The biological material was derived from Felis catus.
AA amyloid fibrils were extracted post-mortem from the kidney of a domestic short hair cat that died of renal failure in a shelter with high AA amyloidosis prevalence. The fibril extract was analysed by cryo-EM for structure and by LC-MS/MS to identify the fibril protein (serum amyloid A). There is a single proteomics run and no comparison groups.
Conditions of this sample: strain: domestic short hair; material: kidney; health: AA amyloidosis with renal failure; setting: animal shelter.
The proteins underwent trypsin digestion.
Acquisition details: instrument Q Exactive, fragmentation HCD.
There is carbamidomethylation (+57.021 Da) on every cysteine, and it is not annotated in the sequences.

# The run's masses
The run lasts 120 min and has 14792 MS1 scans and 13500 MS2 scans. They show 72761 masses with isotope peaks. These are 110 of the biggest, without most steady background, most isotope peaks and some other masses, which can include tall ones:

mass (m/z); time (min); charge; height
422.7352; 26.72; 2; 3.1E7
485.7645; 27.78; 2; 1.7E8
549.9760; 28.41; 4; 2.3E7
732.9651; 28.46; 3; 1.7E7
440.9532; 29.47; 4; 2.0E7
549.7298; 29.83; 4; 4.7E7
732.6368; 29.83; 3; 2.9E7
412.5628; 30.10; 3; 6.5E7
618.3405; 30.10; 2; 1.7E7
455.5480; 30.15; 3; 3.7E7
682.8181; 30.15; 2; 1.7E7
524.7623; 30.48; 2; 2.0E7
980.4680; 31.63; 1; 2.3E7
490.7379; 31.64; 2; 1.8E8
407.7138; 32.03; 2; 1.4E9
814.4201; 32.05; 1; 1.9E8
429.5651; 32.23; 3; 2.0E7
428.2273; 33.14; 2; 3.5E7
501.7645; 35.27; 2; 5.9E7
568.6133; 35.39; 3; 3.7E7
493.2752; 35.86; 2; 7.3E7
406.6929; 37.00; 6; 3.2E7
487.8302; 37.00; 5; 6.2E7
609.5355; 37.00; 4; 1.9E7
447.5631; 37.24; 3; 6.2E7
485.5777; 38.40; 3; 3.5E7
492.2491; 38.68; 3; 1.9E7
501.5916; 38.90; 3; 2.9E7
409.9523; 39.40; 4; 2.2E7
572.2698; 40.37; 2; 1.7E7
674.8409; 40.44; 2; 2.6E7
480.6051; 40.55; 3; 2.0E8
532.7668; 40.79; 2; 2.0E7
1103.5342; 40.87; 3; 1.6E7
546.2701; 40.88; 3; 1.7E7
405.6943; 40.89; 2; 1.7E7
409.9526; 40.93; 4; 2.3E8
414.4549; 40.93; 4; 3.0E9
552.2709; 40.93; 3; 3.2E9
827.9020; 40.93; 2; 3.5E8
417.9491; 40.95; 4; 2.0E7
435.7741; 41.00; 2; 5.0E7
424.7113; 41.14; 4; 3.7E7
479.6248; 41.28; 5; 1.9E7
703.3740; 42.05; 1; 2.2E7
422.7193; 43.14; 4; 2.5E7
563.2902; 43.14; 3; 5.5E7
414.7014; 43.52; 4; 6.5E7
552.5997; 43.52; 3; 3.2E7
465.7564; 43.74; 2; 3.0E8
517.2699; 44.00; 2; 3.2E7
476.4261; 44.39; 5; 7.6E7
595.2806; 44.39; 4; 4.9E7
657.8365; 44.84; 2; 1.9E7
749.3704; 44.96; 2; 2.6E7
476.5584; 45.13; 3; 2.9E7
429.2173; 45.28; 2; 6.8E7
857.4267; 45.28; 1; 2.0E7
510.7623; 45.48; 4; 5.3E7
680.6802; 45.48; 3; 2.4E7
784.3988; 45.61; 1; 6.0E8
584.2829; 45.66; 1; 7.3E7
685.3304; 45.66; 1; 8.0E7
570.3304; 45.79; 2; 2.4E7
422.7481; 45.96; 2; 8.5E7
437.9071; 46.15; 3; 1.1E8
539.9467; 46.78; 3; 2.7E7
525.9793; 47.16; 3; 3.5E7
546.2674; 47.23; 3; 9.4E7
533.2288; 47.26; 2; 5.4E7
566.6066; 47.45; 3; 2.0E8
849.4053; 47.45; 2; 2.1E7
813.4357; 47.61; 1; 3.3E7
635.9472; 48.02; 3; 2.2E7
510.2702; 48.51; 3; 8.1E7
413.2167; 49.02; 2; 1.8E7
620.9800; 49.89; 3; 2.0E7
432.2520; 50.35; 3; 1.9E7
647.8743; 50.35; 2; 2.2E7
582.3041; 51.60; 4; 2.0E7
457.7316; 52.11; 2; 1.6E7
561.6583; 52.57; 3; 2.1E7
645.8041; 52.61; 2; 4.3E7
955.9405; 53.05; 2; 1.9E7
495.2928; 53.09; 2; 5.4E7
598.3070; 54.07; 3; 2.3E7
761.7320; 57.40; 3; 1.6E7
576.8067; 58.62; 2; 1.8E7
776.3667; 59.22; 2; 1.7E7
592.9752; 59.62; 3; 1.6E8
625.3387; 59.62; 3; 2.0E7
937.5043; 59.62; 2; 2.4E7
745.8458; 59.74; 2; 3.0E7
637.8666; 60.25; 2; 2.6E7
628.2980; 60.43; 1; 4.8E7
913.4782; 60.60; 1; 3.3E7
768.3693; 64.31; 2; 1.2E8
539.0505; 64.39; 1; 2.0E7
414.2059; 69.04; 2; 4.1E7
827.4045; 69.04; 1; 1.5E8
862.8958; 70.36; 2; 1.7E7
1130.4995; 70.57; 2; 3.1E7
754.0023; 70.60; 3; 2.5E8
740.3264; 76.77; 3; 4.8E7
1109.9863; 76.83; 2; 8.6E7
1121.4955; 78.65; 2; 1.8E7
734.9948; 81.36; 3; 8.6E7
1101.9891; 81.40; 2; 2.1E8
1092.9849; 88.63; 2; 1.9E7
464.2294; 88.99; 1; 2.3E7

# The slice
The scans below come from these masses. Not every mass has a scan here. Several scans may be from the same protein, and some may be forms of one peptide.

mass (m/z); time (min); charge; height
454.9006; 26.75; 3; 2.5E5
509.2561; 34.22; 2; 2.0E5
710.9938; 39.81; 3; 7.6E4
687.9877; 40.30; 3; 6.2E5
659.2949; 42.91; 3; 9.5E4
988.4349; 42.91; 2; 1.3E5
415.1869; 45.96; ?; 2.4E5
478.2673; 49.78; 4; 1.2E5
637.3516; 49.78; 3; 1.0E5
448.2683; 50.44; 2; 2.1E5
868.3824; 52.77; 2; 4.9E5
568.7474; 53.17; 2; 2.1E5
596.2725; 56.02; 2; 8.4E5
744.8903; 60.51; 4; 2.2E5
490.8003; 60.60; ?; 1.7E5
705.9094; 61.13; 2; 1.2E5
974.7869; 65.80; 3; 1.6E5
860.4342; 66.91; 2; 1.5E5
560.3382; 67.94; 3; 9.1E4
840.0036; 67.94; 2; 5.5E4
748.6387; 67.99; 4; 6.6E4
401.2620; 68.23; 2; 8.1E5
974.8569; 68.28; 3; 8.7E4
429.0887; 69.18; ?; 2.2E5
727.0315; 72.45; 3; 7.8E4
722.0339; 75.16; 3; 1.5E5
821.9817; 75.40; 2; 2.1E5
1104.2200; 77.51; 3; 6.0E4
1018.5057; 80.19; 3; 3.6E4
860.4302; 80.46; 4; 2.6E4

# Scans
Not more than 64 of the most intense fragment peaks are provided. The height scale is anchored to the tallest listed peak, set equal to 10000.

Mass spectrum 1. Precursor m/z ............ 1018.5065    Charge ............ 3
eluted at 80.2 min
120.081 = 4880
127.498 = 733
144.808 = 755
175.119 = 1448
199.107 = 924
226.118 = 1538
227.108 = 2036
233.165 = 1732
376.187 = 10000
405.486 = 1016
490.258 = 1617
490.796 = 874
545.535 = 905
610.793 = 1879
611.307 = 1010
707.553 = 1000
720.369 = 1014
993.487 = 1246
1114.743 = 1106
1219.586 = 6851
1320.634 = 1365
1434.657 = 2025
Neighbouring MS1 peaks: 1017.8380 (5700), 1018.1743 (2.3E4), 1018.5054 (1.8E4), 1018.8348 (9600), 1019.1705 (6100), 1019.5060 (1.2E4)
Proposed sequence: unassigned

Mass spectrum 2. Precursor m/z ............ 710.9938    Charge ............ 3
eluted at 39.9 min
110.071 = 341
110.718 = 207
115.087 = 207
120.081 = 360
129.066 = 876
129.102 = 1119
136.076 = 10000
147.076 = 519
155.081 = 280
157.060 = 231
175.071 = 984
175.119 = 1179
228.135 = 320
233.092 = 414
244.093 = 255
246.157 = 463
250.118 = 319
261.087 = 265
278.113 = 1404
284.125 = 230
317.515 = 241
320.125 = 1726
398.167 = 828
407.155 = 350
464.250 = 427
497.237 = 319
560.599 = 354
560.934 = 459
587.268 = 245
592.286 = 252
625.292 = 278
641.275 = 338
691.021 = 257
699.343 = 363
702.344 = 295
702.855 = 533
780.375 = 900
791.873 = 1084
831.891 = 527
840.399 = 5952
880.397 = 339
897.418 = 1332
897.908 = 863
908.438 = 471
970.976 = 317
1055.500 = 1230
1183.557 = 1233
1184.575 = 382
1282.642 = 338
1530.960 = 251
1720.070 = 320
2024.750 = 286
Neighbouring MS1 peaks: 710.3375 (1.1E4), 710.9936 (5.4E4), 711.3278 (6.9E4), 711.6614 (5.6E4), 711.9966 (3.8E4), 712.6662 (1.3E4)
Proposed sequence: SSYNPGENVQFQCRPGYK
Est. probability: 0.99
From: Sushi domain-containing protein (LOC102899273, A0ABI7W8L8)
Peak identities: [(464.250, "y4"), (780.375, "y6"), (908.438, "y7"), (1055.500, "y8"), (1183.557, "y9"), (592.286, "y9(2+)"), (1282.642, "y10"), (791.873, "y13(2+)"), (840.399, "y14(2+)"), (897.418, "y15(2+)"), (175.071, "b2"), (129.102, "y1-H2O"), (831.891, "y14-NH3(2+)"), (157.060, "b2-H2O"), (320.125, "b3-H2O"), (147.076, "a2"), (155.081, "int. PG"), (228.135, "int. VQ"), (244.093, "int. EN"), (250.118, "int. YN-CO"), (278.113, "int. YN"), (284.125, "int. PGE"), (398.167, "int. NPGE"), (497.237, "int. PGENV"), (625.292, "int. PGENVQ"), (120.081, "imm. F"), (136.076, "imm. Y")]

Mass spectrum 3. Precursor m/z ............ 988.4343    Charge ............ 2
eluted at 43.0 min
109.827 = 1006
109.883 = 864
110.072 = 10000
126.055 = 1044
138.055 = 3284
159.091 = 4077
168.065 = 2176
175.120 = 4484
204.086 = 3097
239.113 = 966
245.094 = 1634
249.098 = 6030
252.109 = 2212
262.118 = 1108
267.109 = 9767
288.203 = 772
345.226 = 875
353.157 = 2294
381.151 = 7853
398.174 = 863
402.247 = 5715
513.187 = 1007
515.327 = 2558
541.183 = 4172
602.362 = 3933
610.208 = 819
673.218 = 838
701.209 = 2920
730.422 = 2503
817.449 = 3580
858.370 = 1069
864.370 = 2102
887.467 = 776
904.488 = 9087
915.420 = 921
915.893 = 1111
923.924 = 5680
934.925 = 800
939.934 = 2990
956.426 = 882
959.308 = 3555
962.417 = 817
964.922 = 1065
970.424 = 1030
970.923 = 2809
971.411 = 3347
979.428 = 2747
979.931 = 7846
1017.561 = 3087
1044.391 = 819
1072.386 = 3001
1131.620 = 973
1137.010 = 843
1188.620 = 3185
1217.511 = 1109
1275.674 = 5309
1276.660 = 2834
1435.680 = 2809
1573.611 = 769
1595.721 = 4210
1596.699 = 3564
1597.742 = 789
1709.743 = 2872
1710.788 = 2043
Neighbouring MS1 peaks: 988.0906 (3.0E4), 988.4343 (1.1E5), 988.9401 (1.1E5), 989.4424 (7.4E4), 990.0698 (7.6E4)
Proposed sequence: [Acetyl]-SHNCCSGNISSQSLGGLR
Est. probability: 0.90
From: Keratin-associated protein (KRTAP13-3, A0ABI7Z1Q5) (or a close relative)
Peak identities: [(175.120, "y1"), (288.203, "y2"), (345.226, "y3"), (402.247, "y4"), (515.327, "y5"), (602.362, "y6"), (730.422, "y7"), (817.449, "y8"), (904.488, "y9"), (1017.561, "y10"), (1131.620, "y11"), (1188.620, "y12"), (1275.674, "y13"), (1435.680, "y14"), (1595.721, "y15"), (1709.743, "y16"), (923.924, "y17(2+)"), (267.109, "b2"), (381.151, "b3"), (541.183, "b4"), (701.209, "b5"), (959.308, "b8"), (1072.386, "b9"), (887.467, "y9-NH3"), (915.420, "y17-NH3(2+)"), (249.098, "b2-H2O"), (239.113, "a2"), (353.157, "a3"), (513.187, "a4"), (673.218, "a5"), (1044.391, "a9"), (979.428, "precursor-H2O(2+)"), (979.931, "precursor-NH3(2+)"), (252.109, "int. HN"), (110.072, "imm. H")]

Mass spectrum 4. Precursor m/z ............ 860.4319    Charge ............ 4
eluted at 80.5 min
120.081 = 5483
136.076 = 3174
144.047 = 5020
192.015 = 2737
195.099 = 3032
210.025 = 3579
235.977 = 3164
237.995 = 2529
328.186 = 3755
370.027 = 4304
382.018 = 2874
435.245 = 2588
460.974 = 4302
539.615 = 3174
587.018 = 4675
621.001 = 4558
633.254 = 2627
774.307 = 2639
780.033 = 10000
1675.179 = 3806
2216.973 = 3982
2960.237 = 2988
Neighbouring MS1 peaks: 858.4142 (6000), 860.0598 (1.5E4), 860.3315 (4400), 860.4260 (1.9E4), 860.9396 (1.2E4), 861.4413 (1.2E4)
Proposed sequence: unidentified

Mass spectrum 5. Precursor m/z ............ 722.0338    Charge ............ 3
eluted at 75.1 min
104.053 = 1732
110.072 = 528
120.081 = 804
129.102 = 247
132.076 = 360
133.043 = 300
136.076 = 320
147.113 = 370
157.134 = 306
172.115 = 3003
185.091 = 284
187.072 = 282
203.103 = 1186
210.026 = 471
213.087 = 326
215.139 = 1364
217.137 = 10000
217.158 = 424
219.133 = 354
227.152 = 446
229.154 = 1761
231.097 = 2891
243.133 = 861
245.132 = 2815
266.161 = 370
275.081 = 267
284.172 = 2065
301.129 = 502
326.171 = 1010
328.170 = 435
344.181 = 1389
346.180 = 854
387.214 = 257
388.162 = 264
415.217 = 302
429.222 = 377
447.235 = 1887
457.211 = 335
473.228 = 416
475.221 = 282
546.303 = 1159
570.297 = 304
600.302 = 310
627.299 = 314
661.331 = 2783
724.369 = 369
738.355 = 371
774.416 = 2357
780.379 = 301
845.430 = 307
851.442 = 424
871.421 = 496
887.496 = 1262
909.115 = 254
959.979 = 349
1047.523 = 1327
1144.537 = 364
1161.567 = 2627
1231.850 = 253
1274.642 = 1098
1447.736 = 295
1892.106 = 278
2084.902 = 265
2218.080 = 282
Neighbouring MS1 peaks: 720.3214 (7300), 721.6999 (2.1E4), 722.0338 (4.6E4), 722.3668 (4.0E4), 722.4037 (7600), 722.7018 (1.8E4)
Proposed sequence: MLTELETAINCLIDVYHK selected as M+1
Est. probability: 0.99
From: Protein S100 (S100A8, A0ABI7WQM1)
Peak identities: [(147.113, "y1"), (284.172, "y2"), (447.235, "y3"), (546.303, "y4"), (661.331, "y5"), (774.416, "y6"), (887.496, "y7"), (1047.523, "y8"), (1161.567, "y9"), (1274.642, "y10"), (959.979, "y16(2+)"), (245.132, "b2"), (346.180, "b3"), (475.221, "b4"), (129.102, "y1-H2O"), (266.161, "y2-H2O"), (429.222, "y3-H2O"), (1144.537, "y9-NH3"), (328.170, "b3-H2O"), (457.211, "b4-H2O"), (570.297, "b5-H2O"), (871.421, "b8-H2O"), (217.137, "a2"), (203.103, "int. TE-CO"), (213.087, "int. TE-H2O"), (215.139, "int. LT"), (231.097, "int. TE"), (243.133, "int. EL"), (275.081, "int. NC"), (301.129, "int. YH"), (326.171, "int. LTE-H2O"), (344.181, "int. LTE"), (388.162, "int. INC"), (415.217, "int. LETA"), (104.053, "imm. M"), (110.072, "imm. H"), (133.043, "imm. C(cam)"), (136.076, "imm. Y")]

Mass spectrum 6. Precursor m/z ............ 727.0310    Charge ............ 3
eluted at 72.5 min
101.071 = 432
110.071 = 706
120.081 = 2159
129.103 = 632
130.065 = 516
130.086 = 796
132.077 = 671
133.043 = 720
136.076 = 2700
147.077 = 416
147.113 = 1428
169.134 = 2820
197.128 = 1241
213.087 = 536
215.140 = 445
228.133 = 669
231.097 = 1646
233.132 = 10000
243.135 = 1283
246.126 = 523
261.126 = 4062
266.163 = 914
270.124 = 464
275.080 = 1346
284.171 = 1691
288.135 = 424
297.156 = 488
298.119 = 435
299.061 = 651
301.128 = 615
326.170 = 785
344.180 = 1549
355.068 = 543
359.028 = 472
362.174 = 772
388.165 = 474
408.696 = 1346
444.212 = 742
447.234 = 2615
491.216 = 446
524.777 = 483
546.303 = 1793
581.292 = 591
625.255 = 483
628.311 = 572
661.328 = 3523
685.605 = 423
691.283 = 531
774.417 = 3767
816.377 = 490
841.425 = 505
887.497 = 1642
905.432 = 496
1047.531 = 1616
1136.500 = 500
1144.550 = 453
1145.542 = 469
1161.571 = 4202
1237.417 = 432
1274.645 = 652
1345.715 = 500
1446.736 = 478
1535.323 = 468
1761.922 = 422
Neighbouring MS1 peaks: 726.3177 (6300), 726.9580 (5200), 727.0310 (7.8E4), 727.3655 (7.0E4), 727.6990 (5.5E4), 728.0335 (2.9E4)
Proposed sequence: M[Oxidation]LTELETAINCLIDVYHK
Est. probability: 0.99
From: Protein S100 (S100A8, A0ABI7WQM1)
Peak identities: [(147.113, "y1"), (284.171, "y2"), (447.234, "y3"), (546.303, "y4"), (661.328, "y5"), (774.417, "y6"), (887.497, "y7"), (1047.531, "y8"), (1161.571, "y9"), (581.292, "y9(2+)"), (1274.645, "y10"), (1446.736, "y12"), (261.126, "b2"), (362.174, "b3"), (491.216, "b4"), (905.432, "b8"), (129.103, "y1-H2O"), (130.086, "y1-NH3"), (266.163, "y2-H2O"), (1144.550, "y9-NH3"), (197.128, "b2-CH4SO"), (816.377, "b7-H2O"), (841.425, "b8-CH4SO"), (233.132, "a2"), (213.087, "int. TE-H2O"), (215.140, "int. LT"), (228.133, "int. IN"), (231.097, "int. TE"), (243.135, "int. EL"), (275.080, "int. NC"), (301.128, "int. YH"), (326.170, "int. LTE-H2O"), (344.180, "int. LTE"), (388.165, "int. INC"), (110.071, "imm. H"), (133.043, "imm. C(cam)"), (136.076, "imm. Y")]

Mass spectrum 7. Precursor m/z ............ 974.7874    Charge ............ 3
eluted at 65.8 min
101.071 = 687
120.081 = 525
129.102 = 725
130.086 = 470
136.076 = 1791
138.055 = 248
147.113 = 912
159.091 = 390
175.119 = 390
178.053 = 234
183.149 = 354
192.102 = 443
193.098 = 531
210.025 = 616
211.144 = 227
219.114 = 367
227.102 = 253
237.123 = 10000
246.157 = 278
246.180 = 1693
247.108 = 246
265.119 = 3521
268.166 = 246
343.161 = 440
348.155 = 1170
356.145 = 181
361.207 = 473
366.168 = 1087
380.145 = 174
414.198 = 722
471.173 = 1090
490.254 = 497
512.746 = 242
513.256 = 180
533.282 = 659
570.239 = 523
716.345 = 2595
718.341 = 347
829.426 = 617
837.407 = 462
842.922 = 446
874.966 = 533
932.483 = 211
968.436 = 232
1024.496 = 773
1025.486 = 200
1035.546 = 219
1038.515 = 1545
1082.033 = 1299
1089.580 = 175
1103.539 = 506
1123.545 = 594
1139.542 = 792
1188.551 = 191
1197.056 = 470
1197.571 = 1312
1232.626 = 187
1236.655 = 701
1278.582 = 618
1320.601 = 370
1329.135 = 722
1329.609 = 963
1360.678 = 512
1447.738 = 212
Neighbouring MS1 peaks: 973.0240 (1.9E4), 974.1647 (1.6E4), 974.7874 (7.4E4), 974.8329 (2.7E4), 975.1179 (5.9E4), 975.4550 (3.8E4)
Proposed sequence: TYTYDDSPDDFQLRDFILPEEDVK selected as M+1
Est. probability: 0.99
From: Glucosylceramidase (GBA, A0ABI7WYW2)
Peak identities: [(147.113, "y1"), (246.180, "y2"), (361.207, "y3"), (490.254, "y4"), (716.345, "y6"), (829.426, "y7"), (1089.580, "y9"), (874.966, "y14(2+)"), (932.483, "y15(2+)"), (1038.515, "y17(2+)"), (1082.033, "y18(2+)"), (1139.542, "y19(2+)"), (1197.056, "y20(2+)"), (1278.582, "y21(2+)"), (1329.135, "y22(2+)"), (265.119, "b2"), (366.168, "b3"), (129.102, "y1-H2O"), (130.086, "y1-NH3"), (1188.551, "y20-NH3(2+)"), (1320.601, "y22-NH3(2+)"), (247.108, "b2-H2O"), (348.155, "b3-H2O"), (237.123, "a2"), (968.436, "precursor-H2O(3+)"), (183.149, "int. LP-CO"), (211.144, "int. LP"), (227.102, "int. PE"), (356.145, "int. PEE"), (380.145, "int. TYD"), (471.173, "int. PEED"), (570.239, "int. PEEDV"), (101.071, "imm. Q"), (120.081, "imm. F"), (136.076, "imm. Y")]

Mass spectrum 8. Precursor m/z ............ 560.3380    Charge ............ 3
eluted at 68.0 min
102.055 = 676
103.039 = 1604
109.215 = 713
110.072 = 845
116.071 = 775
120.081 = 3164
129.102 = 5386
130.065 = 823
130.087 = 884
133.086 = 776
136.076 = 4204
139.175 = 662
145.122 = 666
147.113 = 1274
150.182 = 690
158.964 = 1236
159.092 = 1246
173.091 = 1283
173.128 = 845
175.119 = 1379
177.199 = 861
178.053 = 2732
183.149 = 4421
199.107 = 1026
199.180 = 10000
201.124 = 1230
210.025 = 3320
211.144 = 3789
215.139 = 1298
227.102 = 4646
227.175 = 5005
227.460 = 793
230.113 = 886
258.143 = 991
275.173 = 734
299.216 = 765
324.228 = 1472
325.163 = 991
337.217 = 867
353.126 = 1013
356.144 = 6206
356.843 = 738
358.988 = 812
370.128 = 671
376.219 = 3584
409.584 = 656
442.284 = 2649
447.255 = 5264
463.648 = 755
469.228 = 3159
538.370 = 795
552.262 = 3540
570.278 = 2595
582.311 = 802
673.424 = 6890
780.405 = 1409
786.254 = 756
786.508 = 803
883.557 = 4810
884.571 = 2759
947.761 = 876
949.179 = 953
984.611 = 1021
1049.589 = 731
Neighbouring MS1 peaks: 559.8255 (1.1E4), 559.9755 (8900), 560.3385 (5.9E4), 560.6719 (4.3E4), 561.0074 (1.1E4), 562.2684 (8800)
Proposed sequence: LLPEELTPLILATQK
Est. probability: 0.99
From: Electron transfer flavoprotein subunit alpha, mitochondrial (ETFA, A0ABI7Y222)
Peak identities: [(147.113, "y1"), (275.173, "y2"), (376.219, "y3"), (447.255, "y4"), (673.424, "y6"), (337.217, "y6(2+)"), (786.508, "y7"), (883.557, "y8"), (442.284, "y8(2+)"), (984.611, "y9"), (227.175, "b2"), (324.228, "b3"), (582.311, "b5"), (129.102, "y1-H2O"), (130.087, "y1-NH3"), (258.143, "y2-NH3"), (199.180, "a2"), (356.144, "int. PEE"), (469.228, "int. LPEE"), (570.278, "int. PEELT"), (102.055, "imm. E")]

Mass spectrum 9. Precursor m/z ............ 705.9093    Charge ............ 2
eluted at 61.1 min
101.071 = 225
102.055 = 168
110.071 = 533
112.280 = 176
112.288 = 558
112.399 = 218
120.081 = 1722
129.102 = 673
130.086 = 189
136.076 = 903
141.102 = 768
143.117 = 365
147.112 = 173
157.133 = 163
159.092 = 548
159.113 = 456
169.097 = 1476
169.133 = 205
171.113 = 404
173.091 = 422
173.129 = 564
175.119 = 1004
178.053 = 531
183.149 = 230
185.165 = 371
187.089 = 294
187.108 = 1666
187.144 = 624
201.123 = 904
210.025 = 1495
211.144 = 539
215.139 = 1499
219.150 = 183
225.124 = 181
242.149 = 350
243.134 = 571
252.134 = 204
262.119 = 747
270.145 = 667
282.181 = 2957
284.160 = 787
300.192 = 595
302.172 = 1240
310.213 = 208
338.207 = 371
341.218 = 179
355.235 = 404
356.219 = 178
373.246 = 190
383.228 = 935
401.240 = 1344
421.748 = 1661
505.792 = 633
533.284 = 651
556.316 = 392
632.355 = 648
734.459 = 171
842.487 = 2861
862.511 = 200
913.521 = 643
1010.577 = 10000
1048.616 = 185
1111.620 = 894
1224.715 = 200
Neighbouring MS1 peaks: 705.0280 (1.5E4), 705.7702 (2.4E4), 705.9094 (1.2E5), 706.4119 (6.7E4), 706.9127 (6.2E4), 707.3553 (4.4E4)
Proposed sequence: VSLTPAPLVWATR
Est. probability: 0.99
From: Ig-like domain-containing protein (TAPBP, A0ABI8ACS0)
Peak identities: [(175.119, "y1"), (533.284, "y4"), (632.355, "y5"), (842.487, "y7"), (421.748, "y7(2+)"), (913.521, "y8"), (1010.577, "y9"), (505.792, "y9(2+)"), (1111.620, "y10"), (556.316, "y10(2+)"), (1224.715, "y11"), (187.108, "b2"), (300.192, "b3"), (401.240, "b4"), (169.097, "b2-H2O"), (282.181, "b3-H2O"), (383.228, "b4-H2O"), (159.113, "a2"), (373.246, "a4"), (173.091, "int. AT"), (173.129, "int. SL-CO"), (183.149, "int. PL-CO"), (187.144, "int. LT-CO"), (201.123, "int. SL"), (211.144, "int. PL"), (215.139, "int. LT"), (252.134, "int. TPA-H2O"), (270.145, "int. TPA"), (284.160, "int. SLT-H2O"), (302.172, "int. SLT"), (310.213, "int. PLV"), (159.092, "imm. W")]

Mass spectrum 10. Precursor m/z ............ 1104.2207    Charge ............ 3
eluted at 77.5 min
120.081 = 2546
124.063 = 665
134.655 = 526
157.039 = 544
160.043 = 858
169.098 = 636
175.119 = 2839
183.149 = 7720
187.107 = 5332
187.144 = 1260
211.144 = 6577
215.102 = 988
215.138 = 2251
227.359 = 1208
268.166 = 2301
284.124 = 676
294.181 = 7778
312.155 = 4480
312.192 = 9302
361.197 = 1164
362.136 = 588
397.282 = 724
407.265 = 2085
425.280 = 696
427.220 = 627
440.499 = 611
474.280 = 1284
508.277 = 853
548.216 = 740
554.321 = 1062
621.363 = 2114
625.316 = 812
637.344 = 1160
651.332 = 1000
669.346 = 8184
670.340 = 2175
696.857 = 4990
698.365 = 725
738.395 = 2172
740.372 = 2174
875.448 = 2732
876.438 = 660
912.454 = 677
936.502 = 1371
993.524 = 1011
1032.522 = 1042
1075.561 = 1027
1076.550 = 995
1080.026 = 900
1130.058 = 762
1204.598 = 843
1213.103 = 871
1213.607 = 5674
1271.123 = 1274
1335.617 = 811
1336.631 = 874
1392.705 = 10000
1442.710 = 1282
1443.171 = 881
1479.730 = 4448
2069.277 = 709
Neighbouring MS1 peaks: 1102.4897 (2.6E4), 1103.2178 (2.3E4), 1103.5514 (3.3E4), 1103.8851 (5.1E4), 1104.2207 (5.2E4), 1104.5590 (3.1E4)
Proposed sequence: DVPLTIEDPAVGFMETLSPGYSIHTYLWR selected as M+3
Est. probability: 0.90
From: Glucosylceramidase (GBA, A0ABI7WYW2)
Peak identities: [(175.119, "y1"), (361.197, "y2"), (474.280, "y3"), (637.344, "y4"), (738.395, "y5"), (875.448, "y6"), (1075.561, "y8"), (1392.705, "y11"), (696.857, "y11(2+)"), (1479.730, "y12"), (740.372, "y12(2+)"), (1213.103, "y21(2+)"), (215.102, "b2"), (312.155, "b3"), (1204.598, "y21-NH3(2+)"), (508.277, "b5-H2O"), (621.363, "b6-H2O"), (187.107, "a2"), (268.166, "int. PAV"), (284.124, "int. DPA"), (294.181, "int. PLT-H2O"), (312.192, "int. PLT"), (362.136, "int. MET"), (554.321, "int. PLTIE"), (669.346, "int. PLTIED"), (120.081, "imm. F"), (1213.607, "y21(2+)+i")]

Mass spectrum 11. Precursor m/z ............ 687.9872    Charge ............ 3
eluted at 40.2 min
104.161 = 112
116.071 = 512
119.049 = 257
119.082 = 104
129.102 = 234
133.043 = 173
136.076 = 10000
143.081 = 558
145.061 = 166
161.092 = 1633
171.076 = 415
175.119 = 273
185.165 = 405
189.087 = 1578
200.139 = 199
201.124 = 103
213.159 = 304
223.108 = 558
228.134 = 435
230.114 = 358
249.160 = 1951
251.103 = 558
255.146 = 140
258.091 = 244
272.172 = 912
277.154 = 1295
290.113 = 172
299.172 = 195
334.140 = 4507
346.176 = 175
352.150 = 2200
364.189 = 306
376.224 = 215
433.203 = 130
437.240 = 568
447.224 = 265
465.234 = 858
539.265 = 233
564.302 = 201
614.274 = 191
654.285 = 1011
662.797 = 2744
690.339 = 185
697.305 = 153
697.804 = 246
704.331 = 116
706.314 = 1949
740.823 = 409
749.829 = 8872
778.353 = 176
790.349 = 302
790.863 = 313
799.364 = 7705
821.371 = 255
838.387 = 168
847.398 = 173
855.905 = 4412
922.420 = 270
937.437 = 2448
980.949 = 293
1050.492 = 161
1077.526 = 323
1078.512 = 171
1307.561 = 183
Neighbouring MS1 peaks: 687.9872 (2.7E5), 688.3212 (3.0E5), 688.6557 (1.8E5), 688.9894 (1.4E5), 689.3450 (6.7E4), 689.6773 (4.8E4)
Proposed sequence: TSYLVSSPCQTSCYRPR
Est. probability: 0.99
From: Keratin-associated protein (KRTAP13-3, A0ABI7Z1Q5) (or a close relative)
Peak identities: [(175.119, "y1"), (272.172, "y2"), (614.274, "y9(2+)"), (662.797, "y10(2+)"), (706.314, "y11(2+)"), (749.829, "y12(2+)"), (799.364, "y13(2+)"), (855.905, "y14(2+)"), (937.437, "y15(2+)"), (980.949, "y16(2+)"), (189.087, "b2"), (352.150, "b3"), (465.234, "b4"), (564.302, "b5"), (255.146, "y2-NH3"), (821.371, "y6-NH3"), (922.420, "y7-NH3"), (1307.561, "y10-NH3"), (654.285, "y10-NH3(2+)"), (697.305, "y11-H2O(2+)"), (697.804, "y11-NH3(2+)"), (740.823, "y12-H2O(2+)"), (847.398, "y14-NH3(2+)"), (171.076, "b2-H2O"), (334.140, "b3-H2O"), (447.224, "b4-H2O"), (161.092, "a2"), (437.240, "a4"), (185.165, "int. LV-CO"), (213.159, "int. LV"), (223.108, "int. SY-CO"), (230.114, "int. QT"), (249.160, "int. YL-CO"), (251.103, "int. SY"), (258.091, "int. PC"), (277.154, "int. YL"), (346.176, "int. SYL-H2O"), (364.189, "int. SYL"), (376.224, "int. YLV"), (133.043, "imm. C(cam)"), (136.076, "imm. Y")]

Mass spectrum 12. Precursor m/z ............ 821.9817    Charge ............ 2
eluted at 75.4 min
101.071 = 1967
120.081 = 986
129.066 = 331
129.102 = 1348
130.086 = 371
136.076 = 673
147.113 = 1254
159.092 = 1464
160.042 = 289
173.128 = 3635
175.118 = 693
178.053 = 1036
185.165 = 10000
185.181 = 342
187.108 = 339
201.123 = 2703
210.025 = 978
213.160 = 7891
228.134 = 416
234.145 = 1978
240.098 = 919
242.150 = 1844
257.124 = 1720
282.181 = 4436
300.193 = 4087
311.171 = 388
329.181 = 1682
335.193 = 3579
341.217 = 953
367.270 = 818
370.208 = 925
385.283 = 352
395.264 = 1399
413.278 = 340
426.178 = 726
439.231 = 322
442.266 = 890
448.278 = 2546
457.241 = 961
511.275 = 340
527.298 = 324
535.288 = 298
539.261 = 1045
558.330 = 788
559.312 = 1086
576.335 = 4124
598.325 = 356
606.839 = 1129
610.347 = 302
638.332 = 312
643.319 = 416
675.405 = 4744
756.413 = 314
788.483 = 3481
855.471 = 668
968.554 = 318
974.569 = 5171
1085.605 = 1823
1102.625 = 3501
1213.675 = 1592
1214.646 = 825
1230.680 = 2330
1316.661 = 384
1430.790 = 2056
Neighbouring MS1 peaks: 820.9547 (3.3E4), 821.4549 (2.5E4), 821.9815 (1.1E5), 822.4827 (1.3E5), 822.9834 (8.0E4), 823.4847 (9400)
Proposed sequence: LVSLQQWLVQLTSK
Est. probability: 0.99
From: ATP synthase F(0) complex subunit a (MT-ATP6, P48894)
Peak identities: [(147.113, "y1"), (234.145, "y2"), (335.193, "y3"), (448.278, "y4"), (576.335, "y5"), (675.405, "y6"), (788.483, "y7"), (974.569, "y8"), (1102.625, "y9"), (1230.680, "y10"), (1430.790, "y12"), (213.160, "b2"), (300.193, "b3"), (413.278, "b4"), (855.471, "b7"), (968.554, "b8"), (129.102, "y1-H2O"), (130.086, "y1-NH3"), (558.330, "y5-H2O"), (559.312, "y5-NH3"), (1085.605, "y9-NH3"), (606.839, "y10-H2O(2+)"), (282.181, "b3-H2O"), (395.264, "b4-H2O"), (185.165, "a2"), (385.283, "a4"), (173.128, "int. SL-CO"), (187.108, "int. VS"), (201.123, "int. SL"), (228.134, "int. VQ"), (242.150, "int. LQ"), (257.124, "int. QQ"), (311.171, "int. SLQ-H2O"), (329.181, "int. SLQ"), (341.217, "int. LVQ"), (370.208, "int. LQQ"), (442.266, "int. VQLT"), (457.241, "int. SLQQ"), (527.298, "int. QWLV"), (101.071, "imm. Q"), (159.092, "imm. W")]

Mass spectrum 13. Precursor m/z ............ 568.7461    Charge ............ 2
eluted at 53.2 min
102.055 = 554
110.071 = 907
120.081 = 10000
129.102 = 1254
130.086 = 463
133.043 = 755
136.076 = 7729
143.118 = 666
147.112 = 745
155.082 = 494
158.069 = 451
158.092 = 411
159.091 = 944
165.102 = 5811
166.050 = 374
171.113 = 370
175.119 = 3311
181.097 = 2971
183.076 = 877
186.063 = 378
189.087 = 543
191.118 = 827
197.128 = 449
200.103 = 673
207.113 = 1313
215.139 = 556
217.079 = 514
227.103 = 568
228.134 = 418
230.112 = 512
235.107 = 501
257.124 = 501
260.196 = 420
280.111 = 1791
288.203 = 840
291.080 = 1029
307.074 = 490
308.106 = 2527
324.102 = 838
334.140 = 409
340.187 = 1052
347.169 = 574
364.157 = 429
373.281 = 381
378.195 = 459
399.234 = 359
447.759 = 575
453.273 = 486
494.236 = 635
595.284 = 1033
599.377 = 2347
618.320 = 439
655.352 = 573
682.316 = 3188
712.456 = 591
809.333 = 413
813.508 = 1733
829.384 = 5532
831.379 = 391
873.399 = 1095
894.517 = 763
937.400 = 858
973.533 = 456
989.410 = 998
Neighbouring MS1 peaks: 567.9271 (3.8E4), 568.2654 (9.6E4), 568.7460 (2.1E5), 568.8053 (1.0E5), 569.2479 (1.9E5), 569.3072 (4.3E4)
Proposed sequence: FCFSTFGDR
Est. probability: 0.99
From: Glucosylceramidase beta 3 (gene/pseudogene) (GBA3, A0ABI7ZG03)
Peak identities: [(175.119, "y1"), (347.169, "y3"), (494.236, "y4"), (595.284, "y5"), (682.316, "y6"), (829.384, "y7"), (989.410, "y8"), (308.106, "b2"), (158.092, "y1-NH3"), (280.111, "a2"), (120.081, "imm. F"), (133.043, "imm. C(cam)")]
Likely co-fragmented peptide: YCTLPEILK, charge 2, m/z 568.80; its peaks: y1 147.112, y2 260.196, b2 324.102, y3 373.281, y5 599.377, y6 712.456, y7 813.508, y8 973.533

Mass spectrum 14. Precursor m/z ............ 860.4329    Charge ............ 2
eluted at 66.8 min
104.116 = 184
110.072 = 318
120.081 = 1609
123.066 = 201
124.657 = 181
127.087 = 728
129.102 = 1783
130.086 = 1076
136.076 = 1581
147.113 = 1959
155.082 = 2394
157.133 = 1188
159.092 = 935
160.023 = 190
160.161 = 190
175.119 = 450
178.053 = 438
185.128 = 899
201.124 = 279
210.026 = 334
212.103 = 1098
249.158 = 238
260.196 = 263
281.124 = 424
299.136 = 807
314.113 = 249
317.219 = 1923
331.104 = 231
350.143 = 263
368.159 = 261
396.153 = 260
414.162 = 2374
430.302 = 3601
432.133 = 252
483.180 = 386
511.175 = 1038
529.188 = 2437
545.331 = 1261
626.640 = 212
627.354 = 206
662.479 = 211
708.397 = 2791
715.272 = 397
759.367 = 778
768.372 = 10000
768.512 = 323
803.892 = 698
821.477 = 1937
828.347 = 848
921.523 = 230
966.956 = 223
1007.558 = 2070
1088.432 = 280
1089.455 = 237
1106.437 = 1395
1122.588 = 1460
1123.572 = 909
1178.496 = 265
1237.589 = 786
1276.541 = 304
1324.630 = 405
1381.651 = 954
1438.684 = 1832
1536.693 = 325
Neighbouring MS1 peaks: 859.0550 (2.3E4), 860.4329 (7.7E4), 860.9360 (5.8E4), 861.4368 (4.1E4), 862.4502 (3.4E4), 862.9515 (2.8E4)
Proposed sequence: LAPGGSDDWIYDLGIK
Est. probability: 0.99
From: Peptidase M14 domain-containing protein (CPB2, A0ABI7ZPC8)
Peak identities: [(147.113, "y1"), (260.196, "y2"), (317.219, "y3"), (430.302, "y4"), (545.331, "y5"), (708.397, "y6"), (821.477, "y7"), (1007.558, "y8"), (1122.588, "y9"), (1324.630, "y11"), (1381.651, "y12"), (1438.684, "y13"), (768.372, "y14(2+)"), (803.892, "y15(2+)"), (185.128, "b2"), (129.102, "y1-H2O"), (130.086, "y1-NH3"), (759.367, "y14-H2O(2+)"), (157.133, "a2"), (127.087, "int. PG-CO"), (155.082, "int. PG"), (212.103, "int. PGG"), (299.136, "int. PGGS"), (414.162, "int. PGGSD"), (529.188, "int. PGGSDD"), (136.076, "imm. Y"), (159.092, "imm. W")]

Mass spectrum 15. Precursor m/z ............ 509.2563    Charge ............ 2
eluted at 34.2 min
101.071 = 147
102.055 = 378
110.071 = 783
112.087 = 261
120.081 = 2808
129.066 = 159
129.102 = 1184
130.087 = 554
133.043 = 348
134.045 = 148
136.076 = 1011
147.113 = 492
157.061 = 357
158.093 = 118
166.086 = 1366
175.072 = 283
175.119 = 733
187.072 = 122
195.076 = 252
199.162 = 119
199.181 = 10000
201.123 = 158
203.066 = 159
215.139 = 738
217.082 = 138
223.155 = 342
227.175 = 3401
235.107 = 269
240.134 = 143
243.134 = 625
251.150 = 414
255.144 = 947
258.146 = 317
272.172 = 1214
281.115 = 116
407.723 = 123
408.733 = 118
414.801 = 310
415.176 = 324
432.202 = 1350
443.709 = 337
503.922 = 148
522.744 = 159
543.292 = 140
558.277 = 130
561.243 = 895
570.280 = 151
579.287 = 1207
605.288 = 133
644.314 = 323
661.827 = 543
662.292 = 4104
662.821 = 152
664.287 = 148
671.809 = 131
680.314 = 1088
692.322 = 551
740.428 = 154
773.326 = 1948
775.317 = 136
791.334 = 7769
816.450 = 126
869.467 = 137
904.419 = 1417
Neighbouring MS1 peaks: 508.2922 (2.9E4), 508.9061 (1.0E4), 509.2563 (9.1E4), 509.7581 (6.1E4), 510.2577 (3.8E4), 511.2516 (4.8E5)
Proposed sequence: LLETECPR
Est. probability: 0.99
From: Protein S100 (S100A8, A0ABI7WQM1)
Peak identities: [(175.119, "y1"), (272.172, "y2"), (432.202, "y3"), (561.243, "y4"), (662.292, "y5"), (791.334, "y6"), (904.419, "y7"), (227.175, "b2"), (158.093, "y1-NH3"), (255.144, "y2-NH3"), (415.176, "y3-NH3"), (773.326, "y6-H2O"), (443.709, "y7-H2O(2+)"), (199.181, "a2"), (215.139, "int. LE-CO"), (243.134, "int. LE"), (102.055, "imm. E"), (112.087, "imm. R-NH3"), (133.043, "imm. C(cam)")]

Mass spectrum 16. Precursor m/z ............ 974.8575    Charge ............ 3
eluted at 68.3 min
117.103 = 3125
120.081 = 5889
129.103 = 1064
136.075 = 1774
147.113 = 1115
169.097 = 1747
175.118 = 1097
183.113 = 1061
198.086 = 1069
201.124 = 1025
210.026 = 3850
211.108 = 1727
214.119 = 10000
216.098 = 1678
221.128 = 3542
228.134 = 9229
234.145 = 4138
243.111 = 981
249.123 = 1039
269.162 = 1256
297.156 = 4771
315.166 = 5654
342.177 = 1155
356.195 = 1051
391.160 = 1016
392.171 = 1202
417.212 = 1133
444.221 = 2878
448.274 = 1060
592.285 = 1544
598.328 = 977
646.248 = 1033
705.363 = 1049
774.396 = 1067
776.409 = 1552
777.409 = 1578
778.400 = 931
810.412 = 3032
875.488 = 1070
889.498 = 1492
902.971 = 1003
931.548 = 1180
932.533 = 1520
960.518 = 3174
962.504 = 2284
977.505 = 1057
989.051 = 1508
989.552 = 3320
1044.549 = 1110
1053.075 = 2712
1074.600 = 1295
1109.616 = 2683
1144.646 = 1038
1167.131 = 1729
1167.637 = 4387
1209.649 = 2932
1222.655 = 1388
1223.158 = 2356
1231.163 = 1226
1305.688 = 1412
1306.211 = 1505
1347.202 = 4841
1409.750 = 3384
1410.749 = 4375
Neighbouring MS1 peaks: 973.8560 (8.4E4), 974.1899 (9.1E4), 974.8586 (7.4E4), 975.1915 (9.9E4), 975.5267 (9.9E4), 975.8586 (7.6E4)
Proposed sequence: VNTFQDLQNLNLLSLYDNKLQTISK
Est. probability: 0.99
From: Slit guidance ligand 3 (ARMC2, A0ABI7ZF34)
Peak identities: [(147.113, "y1"), (234.145, "y2"), (448.274, "y4"), (931.548, "y8"), (1209.649, "y10"), (1409.750, "y12"), (875.488, "y15(2+)"), (989.051, "y17(2+)"), (1053.075, "y18(2+)"), (1109.616, "y19(2+)"), (1167.131, "y20(2+)"), (1231.163, "y21(2+)"), (214.119, "b2"), (315.166, "b3"), (129.103, "y1-H2O"), (1305.688, "y11-NH3"), (1222.655, "y21-NH3(2+)"), (297.156, "b3-H2O"), (444.221, "b4-H2O"), (183.113, "int. LS-H2O"), (198.086, "int. NT-H2O"), (201.124, "int. LS"), (216.098, "int. NT"), (221.128, "int. TF-CO"), (228.134, "int. NL"), (249.123, "int. TF"), (342.177, "int. NLN"), (391.160, "int. FQD"), (120.081, "imm. F"), (136.075, "imm. Y"), (989.552, "y17(2+)+i"), (1167.637, "y20(2+)+i"), (1223.158, "y21-NH3(2+)+i"), (1410.749, "y12+i")]

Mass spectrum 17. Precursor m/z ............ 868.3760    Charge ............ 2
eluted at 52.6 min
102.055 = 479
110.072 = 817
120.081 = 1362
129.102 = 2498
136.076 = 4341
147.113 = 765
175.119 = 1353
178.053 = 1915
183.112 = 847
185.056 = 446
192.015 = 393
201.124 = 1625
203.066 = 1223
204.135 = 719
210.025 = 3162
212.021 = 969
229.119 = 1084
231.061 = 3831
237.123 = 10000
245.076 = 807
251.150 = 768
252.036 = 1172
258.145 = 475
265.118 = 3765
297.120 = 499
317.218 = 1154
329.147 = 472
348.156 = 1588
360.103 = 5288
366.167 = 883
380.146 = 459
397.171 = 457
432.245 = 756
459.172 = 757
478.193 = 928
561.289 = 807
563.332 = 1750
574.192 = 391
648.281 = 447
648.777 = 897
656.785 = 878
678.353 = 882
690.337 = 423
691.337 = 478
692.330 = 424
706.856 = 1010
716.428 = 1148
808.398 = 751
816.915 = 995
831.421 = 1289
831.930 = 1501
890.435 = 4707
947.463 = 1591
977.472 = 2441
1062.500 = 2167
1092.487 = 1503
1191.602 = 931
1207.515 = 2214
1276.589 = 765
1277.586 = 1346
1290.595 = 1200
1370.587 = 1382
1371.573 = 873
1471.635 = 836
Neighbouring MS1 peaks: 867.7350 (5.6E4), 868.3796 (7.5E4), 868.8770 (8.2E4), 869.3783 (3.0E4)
Proposed sequence: TYTYDDSPDDFQLR
Est. probability: 0.99
From: Glucosylceramidase (GBA, A0ABI7WYW2)
Peak identities: [(175.119, "y1"), (563.332, "y4"), (678.353, "y5"), (890.435, "y7"), (977.472, "y8"), (1092.487, "y9"), (1207.515, "y10"), (1370.587, "y11"), (1471.635, "y12"), (265.118, "b2"), (366.167, "b3"), (348.156, "b3-H2O"), (237.123, "a2"), (185.056, "int. DS-H2O"), (203.066, "int. DS"), (231.061, "int. DD"), (380.146, "int. TYD"), (120.081, "imm. F"), (136.076, "imm. Y")]

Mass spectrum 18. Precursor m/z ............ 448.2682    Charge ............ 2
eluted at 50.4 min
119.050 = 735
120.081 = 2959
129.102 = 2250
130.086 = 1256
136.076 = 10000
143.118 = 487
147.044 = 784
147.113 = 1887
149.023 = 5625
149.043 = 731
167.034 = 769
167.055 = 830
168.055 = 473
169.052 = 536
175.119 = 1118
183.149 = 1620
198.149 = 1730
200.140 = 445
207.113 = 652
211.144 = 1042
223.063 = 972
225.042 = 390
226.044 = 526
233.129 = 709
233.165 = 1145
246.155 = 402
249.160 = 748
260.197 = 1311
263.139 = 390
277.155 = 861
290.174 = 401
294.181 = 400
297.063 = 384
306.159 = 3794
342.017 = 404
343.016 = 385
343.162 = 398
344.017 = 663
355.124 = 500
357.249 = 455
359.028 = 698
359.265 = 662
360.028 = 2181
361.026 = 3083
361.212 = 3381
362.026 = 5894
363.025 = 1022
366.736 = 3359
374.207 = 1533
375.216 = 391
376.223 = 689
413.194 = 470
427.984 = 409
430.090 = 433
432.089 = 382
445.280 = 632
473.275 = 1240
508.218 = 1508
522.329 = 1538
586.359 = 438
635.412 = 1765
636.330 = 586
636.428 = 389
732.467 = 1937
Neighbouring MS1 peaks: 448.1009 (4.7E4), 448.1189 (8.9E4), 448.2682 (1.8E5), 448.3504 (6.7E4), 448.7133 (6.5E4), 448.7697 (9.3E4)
Proposed sequence: YPLYVLK
Est. probability: 0.99
From: Peptidase M14 domain-containing protein (CPB2, A0ABI7ZPC8)
Peak identities: [(147.113, "y1"), (260.197, "y2"), (359.265, "y3"), (522.329, "y4"), (635.412, "y5"), (732.467, "y6"), (366.736, "y6(2+)"), (374.207, "b3"), (129.102, "y1-H2O"), (130.086, "y1-NH3"), (233.129, "a2"), (376.223, "int. LYV"), (473.275, "int. PLYV"), (586.359, "int. PLYVL"), (136.076, "imm. Y")]

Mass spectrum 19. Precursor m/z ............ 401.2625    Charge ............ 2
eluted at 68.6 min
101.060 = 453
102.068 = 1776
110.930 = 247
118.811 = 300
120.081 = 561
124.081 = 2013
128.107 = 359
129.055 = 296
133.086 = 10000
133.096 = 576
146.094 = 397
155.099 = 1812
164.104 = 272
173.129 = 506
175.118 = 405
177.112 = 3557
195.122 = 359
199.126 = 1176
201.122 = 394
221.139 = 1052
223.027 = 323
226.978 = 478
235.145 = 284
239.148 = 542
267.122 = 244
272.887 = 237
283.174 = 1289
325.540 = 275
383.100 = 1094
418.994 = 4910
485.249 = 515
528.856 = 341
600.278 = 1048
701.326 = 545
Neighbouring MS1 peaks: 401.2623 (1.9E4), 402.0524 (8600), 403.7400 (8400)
Proposed sequence: not identified

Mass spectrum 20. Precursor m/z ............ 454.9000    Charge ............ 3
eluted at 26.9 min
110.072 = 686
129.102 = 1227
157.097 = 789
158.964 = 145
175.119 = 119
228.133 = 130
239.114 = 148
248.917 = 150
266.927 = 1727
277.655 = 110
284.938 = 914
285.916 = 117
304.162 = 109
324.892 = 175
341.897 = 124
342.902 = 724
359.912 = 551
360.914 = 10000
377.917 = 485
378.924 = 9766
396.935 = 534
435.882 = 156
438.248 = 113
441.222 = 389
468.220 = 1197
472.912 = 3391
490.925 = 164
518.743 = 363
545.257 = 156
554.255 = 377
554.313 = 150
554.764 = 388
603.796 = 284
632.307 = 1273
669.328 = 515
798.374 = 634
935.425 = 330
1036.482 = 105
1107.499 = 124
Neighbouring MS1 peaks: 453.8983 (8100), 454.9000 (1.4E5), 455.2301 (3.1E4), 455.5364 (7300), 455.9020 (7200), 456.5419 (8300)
Proposed sequence: VGVATHEDIHRE
Est. probability: 0.90
From: Protein S100 (S100A8, A0ABI7WQM1)
Peak identities: [(304.162, "y2"), (441.222, "y3"), (554.313, "y4"), (277.655, "y4(2+)"), (669.328, "y5"), (798.374, "y6"), (935.425, "y7"), (468.220, "y7(2+)"), (1036.482, "y8"), (518.743, "y8(2+)"), (1107.499, "y9"), (554.255, "y9(2+)"), (603.796, "y10(2+)"), (632.307, "y11(2+)"), (157.097, "b2"), (545.257, "y9-H2O(2+)"), (129.102, "a2"), (228.133, "int. GVA"), (110.072, "imm. H")]

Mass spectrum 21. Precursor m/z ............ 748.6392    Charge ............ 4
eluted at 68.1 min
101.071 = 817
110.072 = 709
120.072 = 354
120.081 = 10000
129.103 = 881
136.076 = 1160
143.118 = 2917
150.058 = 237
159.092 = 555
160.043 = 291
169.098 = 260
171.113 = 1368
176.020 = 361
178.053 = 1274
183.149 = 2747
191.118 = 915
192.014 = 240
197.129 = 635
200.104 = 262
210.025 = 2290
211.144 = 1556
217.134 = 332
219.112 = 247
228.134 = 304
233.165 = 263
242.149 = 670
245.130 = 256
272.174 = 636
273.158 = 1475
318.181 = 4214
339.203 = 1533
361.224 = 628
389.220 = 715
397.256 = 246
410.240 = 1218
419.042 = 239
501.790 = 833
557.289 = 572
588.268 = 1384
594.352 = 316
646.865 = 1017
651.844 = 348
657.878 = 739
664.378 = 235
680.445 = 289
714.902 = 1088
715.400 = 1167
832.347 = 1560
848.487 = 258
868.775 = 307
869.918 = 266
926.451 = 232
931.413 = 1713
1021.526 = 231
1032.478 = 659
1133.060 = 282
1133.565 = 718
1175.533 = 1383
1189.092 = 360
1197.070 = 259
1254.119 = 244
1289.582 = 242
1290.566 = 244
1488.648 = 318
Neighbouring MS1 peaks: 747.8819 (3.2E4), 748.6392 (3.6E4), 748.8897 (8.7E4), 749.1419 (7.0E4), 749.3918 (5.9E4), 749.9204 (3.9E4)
Proposed sequence: GLFAPLQAIQTLHLAQNPFVCDCHLK
Est. probability: 0.99
From: Slit guidance ligand 3 (ARMC2, A0ABI7ZF34)
Peak identities: [(397.256, "y3"), (557.289, "y4"), (832.347, "y6"), (931.413, "y7"), (1175.533, "y9"), (588.268, "y9(2+)"), (1289.582, "y10"), (1488.648, "y12"), (869.918, "y14(2+)"), (926.451, "y15(2+)"), (1133.060, "y19(2+)"), (171.113, "b2"), (318.181, "b3"), (389.220, "b4"), (129.103, "y1-H2O"), (1032.478, "y17-NH3(2+)"), (143.118, "a2"), (361.224, "a4"), (169.098, "int. AP"), (183.149, "int. PL-CO"), (191.118, "int. FA-CO"), (200.104, "int. QA"), (211.144, "int. PL"), (217.134, "int. PF-CO"), (219.112, "int. FA"), (242.149, "int. LQ"), (245.130, "int. PF"), (339.203, "int. PLQ"), (410.240, "int. APLQ"), (101.071, "imm. Q"), (110.072, "imm. H"), (120.081, "imm. F"), (1133.565, "y19(2+)+i")]

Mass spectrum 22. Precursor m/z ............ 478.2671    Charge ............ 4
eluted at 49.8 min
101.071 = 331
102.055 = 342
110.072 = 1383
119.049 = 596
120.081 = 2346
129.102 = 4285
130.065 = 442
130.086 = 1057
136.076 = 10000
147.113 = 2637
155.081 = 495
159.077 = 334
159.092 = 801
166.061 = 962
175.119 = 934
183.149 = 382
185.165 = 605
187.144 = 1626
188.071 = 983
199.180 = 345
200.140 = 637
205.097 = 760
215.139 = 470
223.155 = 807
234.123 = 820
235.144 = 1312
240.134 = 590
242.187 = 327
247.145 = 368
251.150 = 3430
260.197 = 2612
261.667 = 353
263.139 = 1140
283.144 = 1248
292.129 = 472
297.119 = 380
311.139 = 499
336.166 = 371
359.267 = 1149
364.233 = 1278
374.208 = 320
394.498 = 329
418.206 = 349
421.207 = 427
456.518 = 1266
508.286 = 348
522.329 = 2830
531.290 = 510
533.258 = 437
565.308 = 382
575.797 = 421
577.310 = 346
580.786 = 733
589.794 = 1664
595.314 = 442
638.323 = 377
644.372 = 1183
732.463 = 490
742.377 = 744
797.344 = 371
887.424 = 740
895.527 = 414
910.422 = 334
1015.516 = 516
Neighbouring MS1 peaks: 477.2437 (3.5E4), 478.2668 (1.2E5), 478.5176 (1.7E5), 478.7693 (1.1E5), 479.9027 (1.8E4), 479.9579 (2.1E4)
Compared with scan 18, this peptide measures about 1014.52 Da heavier. The peaks in common include that scan's y1, y2, y3, y4 and y6.
Proposed sequence: IHIGSSYEKYPLYVLK
Est. probability: 0.99
From: Peptidase M14 domain-containing protein (CPB2, A0ABI7ZPC8)
Peak identities: [(147.113, "y1"), (260.197, "y2"), (359.267, "y3"), (522.329, "y4"), (261.667, "y4(2+)"), (732.463, "y6"), (895.527, "y7"), (251.150, "b2"), (364.233, "b3"), (508.286, "b5"), (595.314, "b6"), (887.424, "b8"), (1015.516, "b9"), (589.794, "b10(2+)"), (638.323, "b11(2+)"), (129.102, "y1-H2O"), (130.086, "y1-NH3"), (242.187, "y2-H2O"), (577.310, "b6-H2O"), (580.786, "b10-H2O(2+)"), (223.155, "a2"), (235.144, "int. YV-CO"), (263.139, "int. YV"), (374.208, "int. YPL"), (421.207, "int. YEK"), (102.055, "imm. E"), (110.072, "imm. H"), (136.076, "imm. Y")]

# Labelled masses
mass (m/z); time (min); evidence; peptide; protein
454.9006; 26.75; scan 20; VGVATHEDIHRE; S100A8
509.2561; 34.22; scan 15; LLETECPR; S100A8
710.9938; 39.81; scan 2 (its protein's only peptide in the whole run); SSYNPGENVQFQCRPGYK; Sushi domain-containing protein (A0ABI7W8L8) (rests on one peptide)
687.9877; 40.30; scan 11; TSYLVSSPCQTSCYRPR; KRTAP13-3 (or a close relative)
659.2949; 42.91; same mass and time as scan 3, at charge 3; [Acetyl]-SHNCCSGNISSQSLGGLR; KRTAP13-3 (or a close relative)
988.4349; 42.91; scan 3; [Acetyl]-SHNCCSGNISSQSLGGLR; KRTAP13-3 (or a close relative)
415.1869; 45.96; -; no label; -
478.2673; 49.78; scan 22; IHIGSSYEKYPLYVLK; CPB2
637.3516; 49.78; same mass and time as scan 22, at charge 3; IHIGSSYEKYPLYVLK; CPB2
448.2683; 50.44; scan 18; YPLYVLK; CPB2
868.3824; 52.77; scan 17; TYTYDDSPDDFQLR; GBA
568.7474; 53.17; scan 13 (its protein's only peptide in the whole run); FCFSTFGDR; GBA3 (rests on one peptide)
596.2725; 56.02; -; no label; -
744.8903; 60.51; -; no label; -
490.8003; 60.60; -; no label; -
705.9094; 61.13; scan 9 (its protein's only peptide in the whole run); VSLTPAPLVWATR; TAPBP (rests on one peptide)
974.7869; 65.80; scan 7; TYTYDDSPDDFQLRDFILPEEDVK selected as M+1; GBA
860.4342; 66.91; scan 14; LAPGGSDDWIYDLGIK; CPB2
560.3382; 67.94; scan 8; LLPEELTPLILATQK; ETFA
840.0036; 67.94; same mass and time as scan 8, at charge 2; LLPEELTPLILATQK; ETFA
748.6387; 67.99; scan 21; GLFAPLQAIQTLHLAQNPFVCDCHLK; ARMC2
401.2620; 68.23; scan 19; no label; -
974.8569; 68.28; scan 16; VNTFQDLQNLNLLSLYDNKLQTISK; ARMC2
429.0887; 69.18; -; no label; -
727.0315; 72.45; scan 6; M[Oxidation]LTELETAINCLIDVYHK; S100A8
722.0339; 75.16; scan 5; MLTELETAINCLIDVYHK selected as M+1; S100A8
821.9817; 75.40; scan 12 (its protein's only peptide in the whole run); LVSLQQWLVQLTSK; MT-ATP6 (rests on one peptide)
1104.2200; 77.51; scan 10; DVPLTIEDPAVGFMETLSPGYSIHTYLWR selected as M+3; GBA
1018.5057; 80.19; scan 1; no label; -
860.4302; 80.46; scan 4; no label; -

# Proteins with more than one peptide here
- Scans 3 and 11: 2 peptides of Keratin-associated protein (KRTAP13-3, A0ABI7Z1Q5). These scans cover residues 2-19 and 67-83 of its 167 residues.
- Scans 5, 6, 15 and 20: 3 peptides of Protein S100 (S100A8, A0ABI7WQM1). These scans cover residues 36-53, 72-79 and 113-124 of its 124 residues.
- Scans 7, 10 and 17: 3 peptides of Glucosylceramidase (GBA, A0ABI7WYW2). These scans cover residues 122-145 and 457-485 of its 487 residues.
- Scans 14, 18 and 22: 3 peptides of Peptidase M14 domain-containing protein (CPB2, A0ABI7ZPC8). These scans cover residues 147-162 and 327-342 of its 386 residues.
- Scans 16 and 21: 2 peptides of Slit guidance ligand 3 (ARMC2, A0ABI7ZF34). These scans cover residues 544-594 of its 1671 residues.